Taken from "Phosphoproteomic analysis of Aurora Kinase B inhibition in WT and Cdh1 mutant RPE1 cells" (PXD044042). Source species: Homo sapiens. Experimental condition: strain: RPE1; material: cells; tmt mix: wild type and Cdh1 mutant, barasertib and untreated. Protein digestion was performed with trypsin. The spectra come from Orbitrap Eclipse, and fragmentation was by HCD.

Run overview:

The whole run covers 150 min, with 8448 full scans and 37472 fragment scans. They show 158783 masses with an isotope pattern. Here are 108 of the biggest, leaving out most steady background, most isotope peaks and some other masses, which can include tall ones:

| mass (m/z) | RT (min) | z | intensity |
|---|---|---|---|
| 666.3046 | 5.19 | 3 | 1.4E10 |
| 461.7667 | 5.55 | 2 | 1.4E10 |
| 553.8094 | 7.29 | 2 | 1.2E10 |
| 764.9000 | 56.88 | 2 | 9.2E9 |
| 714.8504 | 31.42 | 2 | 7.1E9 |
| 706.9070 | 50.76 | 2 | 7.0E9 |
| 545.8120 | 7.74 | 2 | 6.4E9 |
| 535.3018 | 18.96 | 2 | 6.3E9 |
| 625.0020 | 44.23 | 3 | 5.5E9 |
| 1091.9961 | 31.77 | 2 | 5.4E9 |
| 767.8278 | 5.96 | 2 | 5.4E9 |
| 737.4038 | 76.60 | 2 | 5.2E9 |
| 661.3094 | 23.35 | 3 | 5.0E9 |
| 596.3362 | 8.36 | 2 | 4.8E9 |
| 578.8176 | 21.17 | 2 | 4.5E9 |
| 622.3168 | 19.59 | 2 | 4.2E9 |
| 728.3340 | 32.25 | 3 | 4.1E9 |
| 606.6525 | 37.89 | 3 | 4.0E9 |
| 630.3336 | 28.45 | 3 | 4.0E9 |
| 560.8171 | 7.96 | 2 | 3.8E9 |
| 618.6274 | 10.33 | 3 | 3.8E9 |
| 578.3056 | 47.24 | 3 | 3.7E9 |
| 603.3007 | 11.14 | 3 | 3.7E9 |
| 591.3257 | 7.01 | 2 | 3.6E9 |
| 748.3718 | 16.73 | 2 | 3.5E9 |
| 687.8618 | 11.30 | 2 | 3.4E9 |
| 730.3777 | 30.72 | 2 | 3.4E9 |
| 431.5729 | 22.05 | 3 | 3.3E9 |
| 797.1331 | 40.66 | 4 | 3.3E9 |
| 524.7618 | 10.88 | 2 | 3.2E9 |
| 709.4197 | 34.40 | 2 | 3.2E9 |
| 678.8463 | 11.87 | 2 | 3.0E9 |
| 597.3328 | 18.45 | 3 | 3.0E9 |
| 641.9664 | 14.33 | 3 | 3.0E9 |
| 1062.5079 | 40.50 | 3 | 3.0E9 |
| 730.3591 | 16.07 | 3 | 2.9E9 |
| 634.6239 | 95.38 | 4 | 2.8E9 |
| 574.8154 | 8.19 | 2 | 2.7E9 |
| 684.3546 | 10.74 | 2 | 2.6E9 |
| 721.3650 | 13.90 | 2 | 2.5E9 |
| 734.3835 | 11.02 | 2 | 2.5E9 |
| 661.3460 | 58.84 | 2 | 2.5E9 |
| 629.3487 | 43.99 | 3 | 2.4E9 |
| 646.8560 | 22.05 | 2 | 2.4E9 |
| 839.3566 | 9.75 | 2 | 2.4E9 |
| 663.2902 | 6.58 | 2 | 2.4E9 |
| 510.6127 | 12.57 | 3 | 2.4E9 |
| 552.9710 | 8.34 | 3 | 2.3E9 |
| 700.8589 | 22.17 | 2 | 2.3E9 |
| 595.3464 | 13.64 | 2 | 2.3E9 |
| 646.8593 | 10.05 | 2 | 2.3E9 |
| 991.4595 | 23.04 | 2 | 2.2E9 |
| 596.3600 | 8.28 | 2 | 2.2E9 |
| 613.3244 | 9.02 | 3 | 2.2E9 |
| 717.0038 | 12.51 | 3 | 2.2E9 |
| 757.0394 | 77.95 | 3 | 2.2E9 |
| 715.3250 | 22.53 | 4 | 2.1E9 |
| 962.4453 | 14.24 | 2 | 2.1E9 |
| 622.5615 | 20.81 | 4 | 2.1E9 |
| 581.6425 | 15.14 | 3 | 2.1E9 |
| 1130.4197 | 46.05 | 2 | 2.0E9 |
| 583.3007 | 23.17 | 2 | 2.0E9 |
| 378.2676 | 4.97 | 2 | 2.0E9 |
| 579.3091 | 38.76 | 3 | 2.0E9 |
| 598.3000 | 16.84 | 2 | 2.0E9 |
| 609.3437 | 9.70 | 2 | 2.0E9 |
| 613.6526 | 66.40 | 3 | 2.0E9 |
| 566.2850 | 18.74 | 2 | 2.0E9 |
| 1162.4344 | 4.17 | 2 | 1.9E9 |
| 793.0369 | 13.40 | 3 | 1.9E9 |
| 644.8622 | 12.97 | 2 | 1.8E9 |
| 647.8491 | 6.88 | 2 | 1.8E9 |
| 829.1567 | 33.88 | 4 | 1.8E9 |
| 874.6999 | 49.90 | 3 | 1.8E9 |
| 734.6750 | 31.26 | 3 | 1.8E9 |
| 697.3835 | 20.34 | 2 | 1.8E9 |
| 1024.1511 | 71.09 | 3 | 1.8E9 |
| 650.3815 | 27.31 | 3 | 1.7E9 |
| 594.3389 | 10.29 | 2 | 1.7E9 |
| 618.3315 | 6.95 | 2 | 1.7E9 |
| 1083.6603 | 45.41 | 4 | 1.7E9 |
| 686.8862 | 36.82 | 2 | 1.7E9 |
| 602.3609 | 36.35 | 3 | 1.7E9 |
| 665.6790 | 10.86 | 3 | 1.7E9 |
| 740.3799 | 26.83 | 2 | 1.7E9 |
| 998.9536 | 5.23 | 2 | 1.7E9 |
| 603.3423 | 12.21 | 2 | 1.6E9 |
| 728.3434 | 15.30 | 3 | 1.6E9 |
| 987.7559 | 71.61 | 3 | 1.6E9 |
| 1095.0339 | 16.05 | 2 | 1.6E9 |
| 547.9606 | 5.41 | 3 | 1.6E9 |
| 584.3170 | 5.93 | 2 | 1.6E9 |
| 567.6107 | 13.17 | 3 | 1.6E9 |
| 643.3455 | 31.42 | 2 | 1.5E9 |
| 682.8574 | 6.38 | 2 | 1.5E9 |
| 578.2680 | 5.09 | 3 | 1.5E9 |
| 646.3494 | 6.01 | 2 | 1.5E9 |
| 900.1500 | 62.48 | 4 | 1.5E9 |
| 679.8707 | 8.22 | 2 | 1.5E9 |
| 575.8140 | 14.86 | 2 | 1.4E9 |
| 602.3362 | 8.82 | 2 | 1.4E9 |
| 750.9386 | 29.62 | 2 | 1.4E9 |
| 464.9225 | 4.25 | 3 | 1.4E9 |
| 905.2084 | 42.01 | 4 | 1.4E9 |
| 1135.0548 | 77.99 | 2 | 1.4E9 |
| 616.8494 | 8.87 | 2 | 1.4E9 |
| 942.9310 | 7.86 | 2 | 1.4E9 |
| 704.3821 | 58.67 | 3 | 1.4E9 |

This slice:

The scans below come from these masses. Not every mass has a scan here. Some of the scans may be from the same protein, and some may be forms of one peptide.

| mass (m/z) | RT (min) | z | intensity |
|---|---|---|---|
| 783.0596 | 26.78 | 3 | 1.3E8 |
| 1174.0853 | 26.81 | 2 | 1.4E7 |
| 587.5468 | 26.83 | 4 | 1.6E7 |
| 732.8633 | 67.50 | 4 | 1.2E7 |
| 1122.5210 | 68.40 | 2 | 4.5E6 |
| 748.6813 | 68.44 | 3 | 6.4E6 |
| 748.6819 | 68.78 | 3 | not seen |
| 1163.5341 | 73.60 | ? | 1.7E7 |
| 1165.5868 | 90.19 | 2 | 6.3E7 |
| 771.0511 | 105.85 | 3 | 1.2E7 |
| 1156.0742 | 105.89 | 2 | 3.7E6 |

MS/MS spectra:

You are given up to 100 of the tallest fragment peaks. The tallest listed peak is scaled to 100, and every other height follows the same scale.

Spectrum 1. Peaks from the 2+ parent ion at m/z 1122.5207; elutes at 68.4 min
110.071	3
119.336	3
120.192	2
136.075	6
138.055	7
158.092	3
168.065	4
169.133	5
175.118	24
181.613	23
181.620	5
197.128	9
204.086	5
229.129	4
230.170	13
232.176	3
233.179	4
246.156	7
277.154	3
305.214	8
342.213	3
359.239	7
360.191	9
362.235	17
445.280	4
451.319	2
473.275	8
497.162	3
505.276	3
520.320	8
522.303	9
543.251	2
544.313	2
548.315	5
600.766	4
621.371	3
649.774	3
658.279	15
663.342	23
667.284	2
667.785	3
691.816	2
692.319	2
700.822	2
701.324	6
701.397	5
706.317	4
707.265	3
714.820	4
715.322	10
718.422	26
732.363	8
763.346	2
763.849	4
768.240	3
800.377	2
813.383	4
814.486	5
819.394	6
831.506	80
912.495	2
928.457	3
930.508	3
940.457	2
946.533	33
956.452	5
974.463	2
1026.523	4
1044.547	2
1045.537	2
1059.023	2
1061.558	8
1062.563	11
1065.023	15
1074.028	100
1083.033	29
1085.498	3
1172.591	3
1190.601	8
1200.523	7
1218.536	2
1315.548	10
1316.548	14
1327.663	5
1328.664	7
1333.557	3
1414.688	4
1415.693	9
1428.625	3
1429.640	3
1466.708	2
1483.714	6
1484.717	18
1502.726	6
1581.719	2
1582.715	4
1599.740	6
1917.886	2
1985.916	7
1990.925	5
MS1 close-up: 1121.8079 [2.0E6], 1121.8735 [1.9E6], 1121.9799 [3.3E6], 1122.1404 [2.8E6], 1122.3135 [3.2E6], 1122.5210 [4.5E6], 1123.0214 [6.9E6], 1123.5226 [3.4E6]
Peptide candidates:
1) (+304.21)-GWDS(+79.97)SHEDDLPVYLAR, confident, 98%
Source protein: Isoform LCRMP-4 of Dihydropyrimidinase-related protein 3 (DPYSL3, Q14195-2)
Fragment annotation: 175.12 is y1, 246.16 is y2, 359.24 is y3, 522.30 is y4, 621.37 is y5, 718.42 is y6, 831.51 is y7, 946.53 is y8, 1061.56 is y9, 1190.60 is y10, 1327.66 is y11, 1414.69 is y12, 362.24 is b1, 548.32 is b2, 663.34 is b3, 707.27 is b9^2+, 158.09 is y1-17, 229.13 is y2-17, 342.21 is y3-17, 505.28 is y4-17, 701.40 is y6-17, 814.49 is y7-17, 1172.59 is y10-18, 1483.71 is y13-98, 732.36 is b4-98, 819.39 is b5-98, 956.45 is b6-98, 1085.50 is b7-98, 1200.52 is b8-98, 600.77 is b8-98^2+, 1315.55 is b9-98, 658.28 is b9-98^2+, 1428.63 is b10-98, 714.82 is b10-98^2+, 763.35 is b11-98^2+, 520.32 is a2, 169.13 is int PV-28, 197.13 is int PV, 277.15 is int YL, 360.19 is int PVY, 473.28 is int LPVY, 497.16 is int HEDD, 544.31 is int PVYLA, 110.07 is immonium H, 136.08 is immonium Y, 305.21 is tag ion, 1316.55 is b9-98 13C, 1328.66 is y11 13C, 1429.64 is b10-98 13C

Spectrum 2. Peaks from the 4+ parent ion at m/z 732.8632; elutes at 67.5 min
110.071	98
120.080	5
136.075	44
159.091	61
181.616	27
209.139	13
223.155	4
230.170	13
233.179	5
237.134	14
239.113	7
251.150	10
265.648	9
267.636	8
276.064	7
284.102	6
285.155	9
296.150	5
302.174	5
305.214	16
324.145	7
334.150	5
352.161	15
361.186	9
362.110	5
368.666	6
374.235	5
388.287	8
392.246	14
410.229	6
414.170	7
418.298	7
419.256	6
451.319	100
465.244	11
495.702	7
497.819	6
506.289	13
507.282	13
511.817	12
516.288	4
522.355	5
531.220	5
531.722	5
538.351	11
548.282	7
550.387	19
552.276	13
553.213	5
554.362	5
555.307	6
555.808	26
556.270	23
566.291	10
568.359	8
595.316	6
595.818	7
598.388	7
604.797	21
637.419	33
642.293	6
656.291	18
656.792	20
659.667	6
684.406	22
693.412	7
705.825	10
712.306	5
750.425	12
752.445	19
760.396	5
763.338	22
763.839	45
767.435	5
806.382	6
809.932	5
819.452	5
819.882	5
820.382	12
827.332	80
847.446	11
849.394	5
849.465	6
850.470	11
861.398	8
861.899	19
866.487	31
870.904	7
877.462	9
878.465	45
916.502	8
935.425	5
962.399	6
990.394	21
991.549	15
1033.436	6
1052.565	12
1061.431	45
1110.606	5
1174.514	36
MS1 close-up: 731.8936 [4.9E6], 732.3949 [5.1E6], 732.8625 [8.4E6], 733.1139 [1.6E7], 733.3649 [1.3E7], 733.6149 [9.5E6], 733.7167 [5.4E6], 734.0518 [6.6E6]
Peptide candidates:
1) (+304.21)-SC(+57.02)C(+57.02)DYALHVDITHWNDSVK(+304.21), confident, 99%
Source protein: Isoform LCRMP-4 of Dihydropyrimidinase-related protein 3 (DPYSL3, Q14195-2) (or a close relative)
Fragment annotation: 451.32 is y1, 550.39 is y2, 637.42 is y3, 752.45 is y4, 866.49 is y5, 1052.57 is y6, 595.32 is y7^2+, 392.25 is b1, 552.28 is b2, 712.31 is b3, 827.33 is b4, 990.39 is b5, 1061.43 is b6, 1174.51 is b7, 656.29 is b8^2+, 705.83 is b9^2+, 763.34 is b10^2+, 819.88 is b11^2+, 849.47 is y5-17, 861.40 is b12-18^2+, 962.40 is a5, 1033.44 is a6, 209.14 is int HV-28, 223.16 is int LH-28, 237.13 is int HV, 239.11 is int TH, 251.15 is int LH, 276.06 is int C(+57.02)D, 296.15 is int HW-28, 324.15 is int HW, 352.16 is int HVD, 465.24 is int LHVD, 553.21 is int HWND, 110.07 is immonium H, 136.08 is immonium Y, 159.09 is immonium W, 305.21 is tag ion, 595.82 is y7^2+ 13C, 656.79 is b8^2+ 13C

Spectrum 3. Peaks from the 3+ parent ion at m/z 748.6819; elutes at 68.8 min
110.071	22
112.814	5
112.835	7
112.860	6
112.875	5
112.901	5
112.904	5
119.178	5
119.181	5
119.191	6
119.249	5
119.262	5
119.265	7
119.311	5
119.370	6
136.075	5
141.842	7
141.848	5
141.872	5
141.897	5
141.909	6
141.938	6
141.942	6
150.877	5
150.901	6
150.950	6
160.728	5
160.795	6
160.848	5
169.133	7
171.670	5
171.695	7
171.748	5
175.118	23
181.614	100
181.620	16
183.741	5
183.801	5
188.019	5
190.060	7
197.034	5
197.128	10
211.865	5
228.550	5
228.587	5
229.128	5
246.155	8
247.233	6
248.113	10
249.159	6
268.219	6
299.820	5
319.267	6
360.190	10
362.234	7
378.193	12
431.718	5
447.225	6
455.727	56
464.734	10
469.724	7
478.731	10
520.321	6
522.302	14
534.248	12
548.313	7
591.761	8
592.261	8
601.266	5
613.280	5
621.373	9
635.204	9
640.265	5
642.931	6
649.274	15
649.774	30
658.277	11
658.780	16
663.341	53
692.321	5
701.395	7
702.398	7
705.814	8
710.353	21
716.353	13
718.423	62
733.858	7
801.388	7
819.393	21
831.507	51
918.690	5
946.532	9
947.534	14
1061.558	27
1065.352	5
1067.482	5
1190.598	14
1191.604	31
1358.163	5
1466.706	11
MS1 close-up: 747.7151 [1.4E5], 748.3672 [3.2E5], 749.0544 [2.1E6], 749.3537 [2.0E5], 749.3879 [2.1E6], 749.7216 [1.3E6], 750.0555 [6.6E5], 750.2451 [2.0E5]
Same neutral mass as scan 1, in a different charge state and at about the same time. A modification may sit on another residue here, which would move the fragments between the two sites. The peaks in common include that scan's y2, y4, y5, y6, y7, y8, y9 and y10.
Peptide candidates:
1) (+304.21)-GWDSS(+79.97)HEDDLPVYLAR, likely, 70%
2) (+304.21)-GWDS(+79.97)SHEDDLPVYLAR, unlikely, 30%
Localization is not certain.
Source protein: Isoform LCRMP-4 of Dihydropyrimidinase-related protein 3 (DPYSL3, Q14195-2)
Fragment annotation under the best match: 175.12 is y1, 246.16 is y2, 522.30 is y4, 621.37 is y5, 718.42 is y6, 831.51 is y7, 946.53 is y8, 1061.56 is y9, 1190.60 is y10, 362.23 is b1, 548.31 is b2, 663.34 is b3, 229.13 is y2-17, 701.40 is y6-17, 819.39 is b5-98, 478.73 is b6-98^2+, 658.28 is b9-98^2+, 520.32 is a2, 360.19 is int PVY, 110.07 is immonium H, 136.08 is immonium Y, 658.78 is b9-98^2+ 13C

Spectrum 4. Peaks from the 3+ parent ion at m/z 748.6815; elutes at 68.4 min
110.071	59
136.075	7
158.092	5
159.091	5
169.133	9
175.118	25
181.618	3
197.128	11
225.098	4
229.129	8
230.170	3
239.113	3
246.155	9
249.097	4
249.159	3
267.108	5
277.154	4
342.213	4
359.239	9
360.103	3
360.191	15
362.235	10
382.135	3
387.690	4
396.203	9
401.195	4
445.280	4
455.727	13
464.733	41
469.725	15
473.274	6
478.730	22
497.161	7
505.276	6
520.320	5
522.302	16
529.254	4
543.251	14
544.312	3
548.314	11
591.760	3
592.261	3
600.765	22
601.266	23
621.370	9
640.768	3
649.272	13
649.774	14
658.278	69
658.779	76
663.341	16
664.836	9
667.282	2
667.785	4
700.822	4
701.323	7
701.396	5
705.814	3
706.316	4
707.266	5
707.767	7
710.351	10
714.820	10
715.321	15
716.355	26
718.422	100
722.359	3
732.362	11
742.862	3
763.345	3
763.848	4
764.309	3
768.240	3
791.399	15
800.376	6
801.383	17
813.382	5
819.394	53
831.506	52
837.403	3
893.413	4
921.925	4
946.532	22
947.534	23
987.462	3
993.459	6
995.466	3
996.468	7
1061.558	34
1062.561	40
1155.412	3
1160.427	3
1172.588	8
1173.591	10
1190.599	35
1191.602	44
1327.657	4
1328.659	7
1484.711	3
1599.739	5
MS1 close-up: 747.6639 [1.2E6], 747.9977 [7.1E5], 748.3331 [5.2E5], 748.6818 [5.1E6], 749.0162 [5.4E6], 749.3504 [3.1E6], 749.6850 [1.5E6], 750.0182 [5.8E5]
Same neutral mass as scan 1, in a different charge state and at about the same time. The peaks in common include that scan's y4, y5, y6, y7, y8, y9, y10 and y11.
Peptide candidates:
1) (+304.21)-GWDS(+79.97)SHEDDLPVYLAR, likely, 80%
2) (+304.21)-GWDSS(+79.97)HEDDLPVYLAR, unlikely, 20%
Localization is not certain.
Source protein: Isoform LCRMP-4 of Dihydropyrimidinase-related protein 3 (DPYSL3, Q14195-2)
Fragment annotation under the best match: 175.12 is y1, 246.16 is y2, 359.24 is y3, 522.30 is y4, 621.37 is y5, 718.42 is y6, 831.51 is y7, 946.53 is y8, 1061.56 is y9, 1190.60 is y10, 1327.66 is y11, 362.24 is b1, 548.31 is b2, 663.34 is b3, 707.27 is b9^2+, 158.09 is y1-17, 229.13 is y2-17, 342.21 is y3-17, 505.28 is y4-17, 701.40 is y6-17, 1172.59 is y10-18, 732.36 is b4-98, 819.39 is b5-98, 478.73 is b6-98^2+, 543.25 is b7-98^2+, 600.77 is b8-98^2+, 658.28 is b9-98^2+, 714.82 is b10-98^2+, 763.35 is b11-98^2+, 520.32 is a2, 169.13 is int PV-28, 197.13 is int PV, 225.10 is int SH, 239.11 is int HE-28, 249.10 is int HE-18, 249.16 is int YL-28, 267.11 is int HE, 277.15 is int YL, 360.10 is int EDD, 360.19 is int PVY, 382.14 is int HED, 473.27 is int LPVY, 497.16 is int HEDD, 544.31 is int PVYLA, 110.07 is immonium H, 136.08 is immonium Y, 159.09 is immonium W, 601.27 is b8-98^2+ 13C, 658.78 is b9-98^2+ 13C, 707.77 is b9^2+ 13C, 715.32 is b10-98^2+ 13C, 763.85 is b11-98^2+ 13C, 947.53 is y8 13C, 1062.56 is y9 13C, 1173.59 is y10-18 13C, 1191.60 is y10 13C

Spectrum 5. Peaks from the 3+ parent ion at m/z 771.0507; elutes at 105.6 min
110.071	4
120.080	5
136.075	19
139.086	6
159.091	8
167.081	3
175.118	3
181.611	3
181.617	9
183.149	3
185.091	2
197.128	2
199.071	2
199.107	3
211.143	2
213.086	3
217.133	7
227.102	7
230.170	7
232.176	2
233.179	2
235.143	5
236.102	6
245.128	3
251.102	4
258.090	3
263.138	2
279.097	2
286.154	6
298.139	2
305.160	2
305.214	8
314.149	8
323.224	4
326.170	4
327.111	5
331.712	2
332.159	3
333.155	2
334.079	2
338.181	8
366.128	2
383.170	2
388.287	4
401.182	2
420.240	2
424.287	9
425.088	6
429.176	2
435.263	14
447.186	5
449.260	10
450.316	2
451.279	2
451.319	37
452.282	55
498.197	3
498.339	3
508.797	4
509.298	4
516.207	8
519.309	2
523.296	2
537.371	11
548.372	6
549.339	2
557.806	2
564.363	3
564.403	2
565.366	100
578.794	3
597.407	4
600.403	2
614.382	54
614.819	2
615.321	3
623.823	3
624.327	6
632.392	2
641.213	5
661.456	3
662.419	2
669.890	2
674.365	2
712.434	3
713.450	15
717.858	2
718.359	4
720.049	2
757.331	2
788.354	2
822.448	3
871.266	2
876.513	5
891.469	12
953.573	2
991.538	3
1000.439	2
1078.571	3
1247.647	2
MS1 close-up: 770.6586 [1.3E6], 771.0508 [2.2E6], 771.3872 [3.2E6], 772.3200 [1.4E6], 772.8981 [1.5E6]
Peptide candidates:
1) (+304.21)-FIPC(+57.02)S(+79.97)PFSDYVYK(+304.21), confident, 99%
Source protein: Isoform LCRMP-4 of Dihydropyrimidinase-related protein 3 (DPYSL3, Q14195-2) (or a close relative)
Fragment annotation: 451.32 is y1, 614.38 is y2, 713.45 is y3, 876.51 is y4, 991.54 is y5, 1078.57 is y6, 452.28 is b1, 565.37 is b2, 662.42 is b3, 822.45 is b4, 891.47 is b5-98, 424.29 is a1, 537.37 is a2, 183.15 is int IP-28, 211.14 is int IP, 217.13 is int PF-28, 235.14 is int YV-28, 245.13 is int PF, 251.10 is int DY-28, 258.09 is int PC(+57.02), 263.14 is int YV, 279.10 is int DY, 314.15 is int PFS-18, 332.16 is int PFS, 366.13 is int SDY, 425.09 is int PC(+57.02)S(+79.97), 447.19 is int PFSD, 120.08 is immonium F, 136.08 is immonium Y, 305.21 is tag ion

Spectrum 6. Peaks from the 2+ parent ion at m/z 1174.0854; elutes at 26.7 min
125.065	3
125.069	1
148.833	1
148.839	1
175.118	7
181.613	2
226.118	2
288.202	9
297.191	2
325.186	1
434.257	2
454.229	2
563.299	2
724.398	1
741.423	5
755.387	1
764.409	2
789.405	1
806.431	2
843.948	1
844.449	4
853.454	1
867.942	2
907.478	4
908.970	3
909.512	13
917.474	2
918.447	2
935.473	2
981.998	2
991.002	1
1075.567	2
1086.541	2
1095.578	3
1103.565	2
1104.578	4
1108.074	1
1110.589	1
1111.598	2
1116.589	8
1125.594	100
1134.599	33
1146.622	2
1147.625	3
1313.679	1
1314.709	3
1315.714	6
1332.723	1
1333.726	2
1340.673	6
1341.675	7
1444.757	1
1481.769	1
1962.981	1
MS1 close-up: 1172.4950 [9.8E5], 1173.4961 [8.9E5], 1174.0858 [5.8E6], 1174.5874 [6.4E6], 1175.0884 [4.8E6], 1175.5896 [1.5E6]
Peptide candidates:
1) (+304.21)-EESREPAPAS(+79.97)PAPAGVEIR, confident, 99%
Source protein: Isoform LCRMP-4 of Dihydropyrimidinase-related protein 3 (DPYSL3, Q14195-2)
Fragment annotation: 175.12 is y1, 288.20 is y2, 741.42 is y7, 909.51 is y9, 434.26 is b1, 563.30 is b2, 806.43 is b4, 935.47 is b5, 1103.57 is b7, 724.40 is y7-17, 1146.62 is y12-98, 1314.71 is y14-98, 843.95 is y17-98^2+, 789.41 is b4-17, 918.45 is b5-17, 1086.54 is b7-17, 1340.67 is b10-98, 907.48 is a5, 1075.57 is a7, 226.12 is int PAG, 325.19 is int PAGV, 454.23 is int PAGVE, 1341.68 is b10-98 13C

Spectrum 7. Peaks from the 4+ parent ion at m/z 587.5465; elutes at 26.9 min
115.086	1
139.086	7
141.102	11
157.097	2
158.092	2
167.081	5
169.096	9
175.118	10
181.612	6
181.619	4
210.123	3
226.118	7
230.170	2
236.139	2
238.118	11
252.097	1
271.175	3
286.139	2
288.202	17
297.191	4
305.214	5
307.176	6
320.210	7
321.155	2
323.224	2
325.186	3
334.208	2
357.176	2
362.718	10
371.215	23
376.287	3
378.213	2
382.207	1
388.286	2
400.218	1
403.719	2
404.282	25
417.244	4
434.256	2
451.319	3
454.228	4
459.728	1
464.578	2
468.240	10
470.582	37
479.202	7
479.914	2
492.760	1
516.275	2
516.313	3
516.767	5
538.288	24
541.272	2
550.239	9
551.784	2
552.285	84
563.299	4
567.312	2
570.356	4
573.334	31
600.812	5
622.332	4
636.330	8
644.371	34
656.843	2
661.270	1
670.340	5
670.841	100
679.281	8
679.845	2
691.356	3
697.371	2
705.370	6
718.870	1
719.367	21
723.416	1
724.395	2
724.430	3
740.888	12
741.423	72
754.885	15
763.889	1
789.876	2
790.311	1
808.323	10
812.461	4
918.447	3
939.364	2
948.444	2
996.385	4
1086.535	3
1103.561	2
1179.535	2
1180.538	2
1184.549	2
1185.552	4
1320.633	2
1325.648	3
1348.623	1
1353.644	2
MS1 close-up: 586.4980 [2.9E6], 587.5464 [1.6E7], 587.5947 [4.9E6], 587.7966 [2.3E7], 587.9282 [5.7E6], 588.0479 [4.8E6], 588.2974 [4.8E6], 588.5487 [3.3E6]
The same neutral mass as scan 6, at another charge and at about the same time. Shared peaks include that scan's b1, b2, b7, y1, y2 and y7.
Peptide candidates:
1) (+304.21)-EESREPAPAS(+79.97)PAPAGVEIR, confident, 99%
Source protein: Isoform LCRMP-4 of Dihydropyrimidinase-related protein 3 (DPYSL3, Q14195-2)
Fragment annotation: 175.12 is y1, 288.20 is y2, 417.24 is y3, 516.31 is y4, 573.33 is y5, 644.37 is y6, 741.42 is y7, 371.22 is y7^2+, 812.46 is y8, 434.26 is b1, 563.30 is b2, 403.72 is b4^2+, 468.24 is b5^2+, 516.77 is b6^2+, 1103.56 is b7, 552.29 is b7^2+, 600.81 is b8^2+, 636.33 is b9^2+, 158.09 is y1-17, 271.18 is y2-17, 400.22 is y3-17, 723.42 is y7-18, 724.40 is y7-17, 948.44 is y18-18^2+, 918.45 is b5-17, 459.73 is b5-17^2+, 1086.54 is b7-17, 670.84 is b10-98^2+, 719.37 is b11-98^2+, 754.89 is b12-98^2+, 622.33 is a3, 141.10 is int PA-28, 157.10 is int GV, 169.10 is int PA, 226.12 is int PAG, 286.14 is int GVE, 325.19 is int PAGV, 357.18 is int AGVE, 454.23 is int PAGVE, 567.31 is int PAGVEI, 305.21 is tag ion

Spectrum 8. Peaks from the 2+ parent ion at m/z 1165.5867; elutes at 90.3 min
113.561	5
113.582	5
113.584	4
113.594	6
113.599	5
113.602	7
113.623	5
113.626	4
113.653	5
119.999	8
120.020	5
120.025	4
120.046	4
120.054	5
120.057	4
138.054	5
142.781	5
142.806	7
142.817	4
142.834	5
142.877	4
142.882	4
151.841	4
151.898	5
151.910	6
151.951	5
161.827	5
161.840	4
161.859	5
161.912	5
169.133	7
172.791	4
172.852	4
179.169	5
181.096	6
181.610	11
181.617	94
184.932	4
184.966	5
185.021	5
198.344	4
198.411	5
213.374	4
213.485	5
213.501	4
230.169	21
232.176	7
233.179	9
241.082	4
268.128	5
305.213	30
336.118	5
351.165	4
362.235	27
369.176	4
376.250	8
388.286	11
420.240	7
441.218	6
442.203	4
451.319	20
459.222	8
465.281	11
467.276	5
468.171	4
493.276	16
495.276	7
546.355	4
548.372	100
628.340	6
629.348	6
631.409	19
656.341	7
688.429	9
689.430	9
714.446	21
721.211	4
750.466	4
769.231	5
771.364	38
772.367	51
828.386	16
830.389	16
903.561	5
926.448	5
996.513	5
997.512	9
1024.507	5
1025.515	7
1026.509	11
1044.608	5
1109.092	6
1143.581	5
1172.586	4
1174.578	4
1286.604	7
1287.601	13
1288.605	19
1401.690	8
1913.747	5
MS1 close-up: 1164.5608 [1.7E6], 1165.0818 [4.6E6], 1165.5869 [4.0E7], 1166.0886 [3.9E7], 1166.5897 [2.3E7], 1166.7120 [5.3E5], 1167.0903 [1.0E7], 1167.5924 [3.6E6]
Peptide candidates:
1) (+304.21)-GMYDGPVFDLT(+79.97)TTPK(+304.21), possible, 50%
2) (+304.21)-GMYDGPVFDLTTT(+79.97)PK(+304.21), possible, 45%
Localization is not certain.
Source protein: Isoform LCRMP-4 of Dihydropyrimidinase-related protein 3 (DPYSL3, Q14195-2) (or a close relative)
Fragment annotation under the best match: 451.32 is y1, 548.37 is y2, 750.47 is y4, 362.24 is b1, 493.28 is b2, 656.34 is b3, 771.36 is b4, 828.39 is b5, 1024.51 is b7, 1286.60 is b9, 631.41 is y3-18, 465.28 is a2, 628.34 is a3, 996.51 is a7, 336.12 is int YDG, 369.18 is int DGPV, 459.22 is int PVFD, 305.21 is tag ion

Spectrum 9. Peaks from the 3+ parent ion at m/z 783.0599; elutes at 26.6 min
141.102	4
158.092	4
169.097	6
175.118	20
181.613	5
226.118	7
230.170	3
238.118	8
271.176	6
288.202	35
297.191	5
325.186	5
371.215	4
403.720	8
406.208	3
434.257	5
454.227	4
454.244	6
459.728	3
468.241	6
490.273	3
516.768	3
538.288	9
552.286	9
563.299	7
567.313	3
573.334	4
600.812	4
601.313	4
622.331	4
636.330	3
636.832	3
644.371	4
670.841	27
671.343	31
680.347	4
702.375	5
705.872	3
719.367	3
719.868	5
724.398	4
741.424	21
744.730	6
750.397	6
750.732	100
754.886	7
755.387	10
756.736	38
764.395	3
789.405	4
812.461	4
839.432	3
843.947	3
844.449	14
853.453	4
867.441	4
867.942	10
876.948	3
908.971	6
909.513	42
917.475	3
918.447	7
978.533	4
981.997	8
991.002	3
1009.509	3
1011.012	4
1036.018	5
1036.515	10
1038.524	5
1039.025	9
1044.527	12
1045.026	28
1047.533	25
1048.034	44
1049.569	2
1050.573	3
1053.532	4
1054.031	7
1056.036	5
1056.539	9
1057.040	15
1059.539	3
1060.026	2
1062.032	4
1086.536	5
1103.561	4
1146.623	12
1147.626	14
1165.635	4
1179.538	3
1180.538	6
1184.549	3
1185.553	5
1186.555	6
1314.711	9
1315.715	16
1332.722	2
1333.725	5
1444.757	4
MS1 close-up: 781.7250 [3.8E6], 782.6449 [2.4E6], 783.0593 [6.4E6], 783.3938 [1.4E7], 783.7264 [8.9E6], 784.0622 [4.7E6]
The same neutral mass as scan 7, at another charge and at about the same time. Shared peaks include scan 7's b9^2+, y1, y2, y5, y6, y7, y7^2+ and y8.
Peptide candidates:
1) (+304.21)-EESREPAPAS(+79.97)PAPAGVEIR, confident, 99%
Source protein: Isoform LCRMP-4 of Dihydropyrimidinase-related protein 3 (DPYSL3, Q14195-2)
Fragment annotation: 175.12 is y1, 288.20 is y2, 573.33 is y5, 644.37 is y6, 741.42 is y7, 371.22 is y7^2+, 812.46 is y8, 909.51 is y9, 434.26 is b1, 563.30 is b2, 403.72 is b4^2+, 468.24 is b5^2+, 516.77 is b6^2+, 1103.56 is b7, 552.29 is b7^2+, 600.81 is b8^2+, 636.33 is b9^2+, 158.09 is y1-17, 271.18 is y2-17, 724.40 is y7-17, 978.53 is y10-98, 1049.57 is y11-98, 1146.62 is y12-98, 1314.71 is y14-98, 843.95 is y17-98^2+, 789.41 is b4-17, 918.45 is b5-17, 459.73 is b5-17^2+, 1086.54 is b7-17, 670.84 is b10-98^2+, 719.37 is b11-98^2+, 754.89 is b12-98^2+, 867.44 is b15-98^2+, 622.33 is a3, 750.40 is prec-98^3+, 226.12 is int PAG, 325.19 is int PAGV, 454.23 is int PAGVE, 567.31 is int PAGVEI, 601.31 is b8^2+ 13C, 636.83 is b9^2+ 13C, 671.34 is b10-98^2+ 13C, 719.87 is b11-98^2+ 13C, 755.39 is b12-98^2+ 13C, 1050.57 is y11-98 13C, 1147.63 is y12-98 13C

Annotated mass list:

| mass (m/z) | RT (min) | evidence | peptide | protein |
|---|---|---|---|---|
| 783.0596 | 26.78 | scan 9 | (+304.21)-EESREPAPAS(+79.97)PAPAGVEIR | DPYSL3 |
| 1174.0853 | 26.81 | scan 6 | (+304.21)-EESREPAPAS(+79.97)PAPAGVEIR | DPYSL3 |
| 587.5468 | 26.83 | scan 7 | (+304.21)-EESREPAPAS(+79.97)PAPAGVEIR | DPYSL3 |
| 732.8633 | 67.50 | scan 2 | (+304.21)-SC(+57.02)C(+57.02)DYALHVDITHWNDSVK(+304.21) | DPYSL3 (or a close relative) |
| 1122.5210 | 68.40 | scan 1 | (+304.21)-GWDS(+79.97)SHEDDLPVYLAR | DPYSL3 |
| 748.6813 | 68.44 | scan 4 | (+304.21)-GWDS(+79.97)SHEDDLPVYLAR (site uncertain) | DPYSL3 |
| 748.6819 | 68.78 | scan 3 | (+304.21)-GWDSS(+79.97)HEDDLPVYLAR (site uncertain) | DPYSL3 |
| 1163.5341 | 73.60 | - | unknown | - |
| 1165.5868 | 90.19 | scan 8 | (+304.21)-GMYDGPVFDLT(+79.97)TTPK(+304.21) (site uncertain) | DPYSL3 (or a close relative) |
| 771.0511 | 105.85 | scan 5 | (+304.21)-FIPC(+57.02)S(+79.97)PFSDYVYK(+304.21) | DPYSL3 (or a close relative) |
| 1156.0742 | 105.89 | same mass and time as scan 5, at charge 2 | (+304.21)-FIPC(+57.02)S(+79.97)PFSDYVYK(+304.21) | DPYSL3 (or a close relative) |

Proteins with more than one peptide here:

- Scans 1, 2, 3, 4, 5, 6, 7, 8 and 9: 5 peptides of Isoform LCRMP-4 of Dihydropyrimidinase-related protein 3 (DPYSL3, Q14195-2). These scans cover residues 7-22, 93-111, 245-263, 582-594 and 611-625 of its 684 residues. 3 of the peptides could also come from a close relative.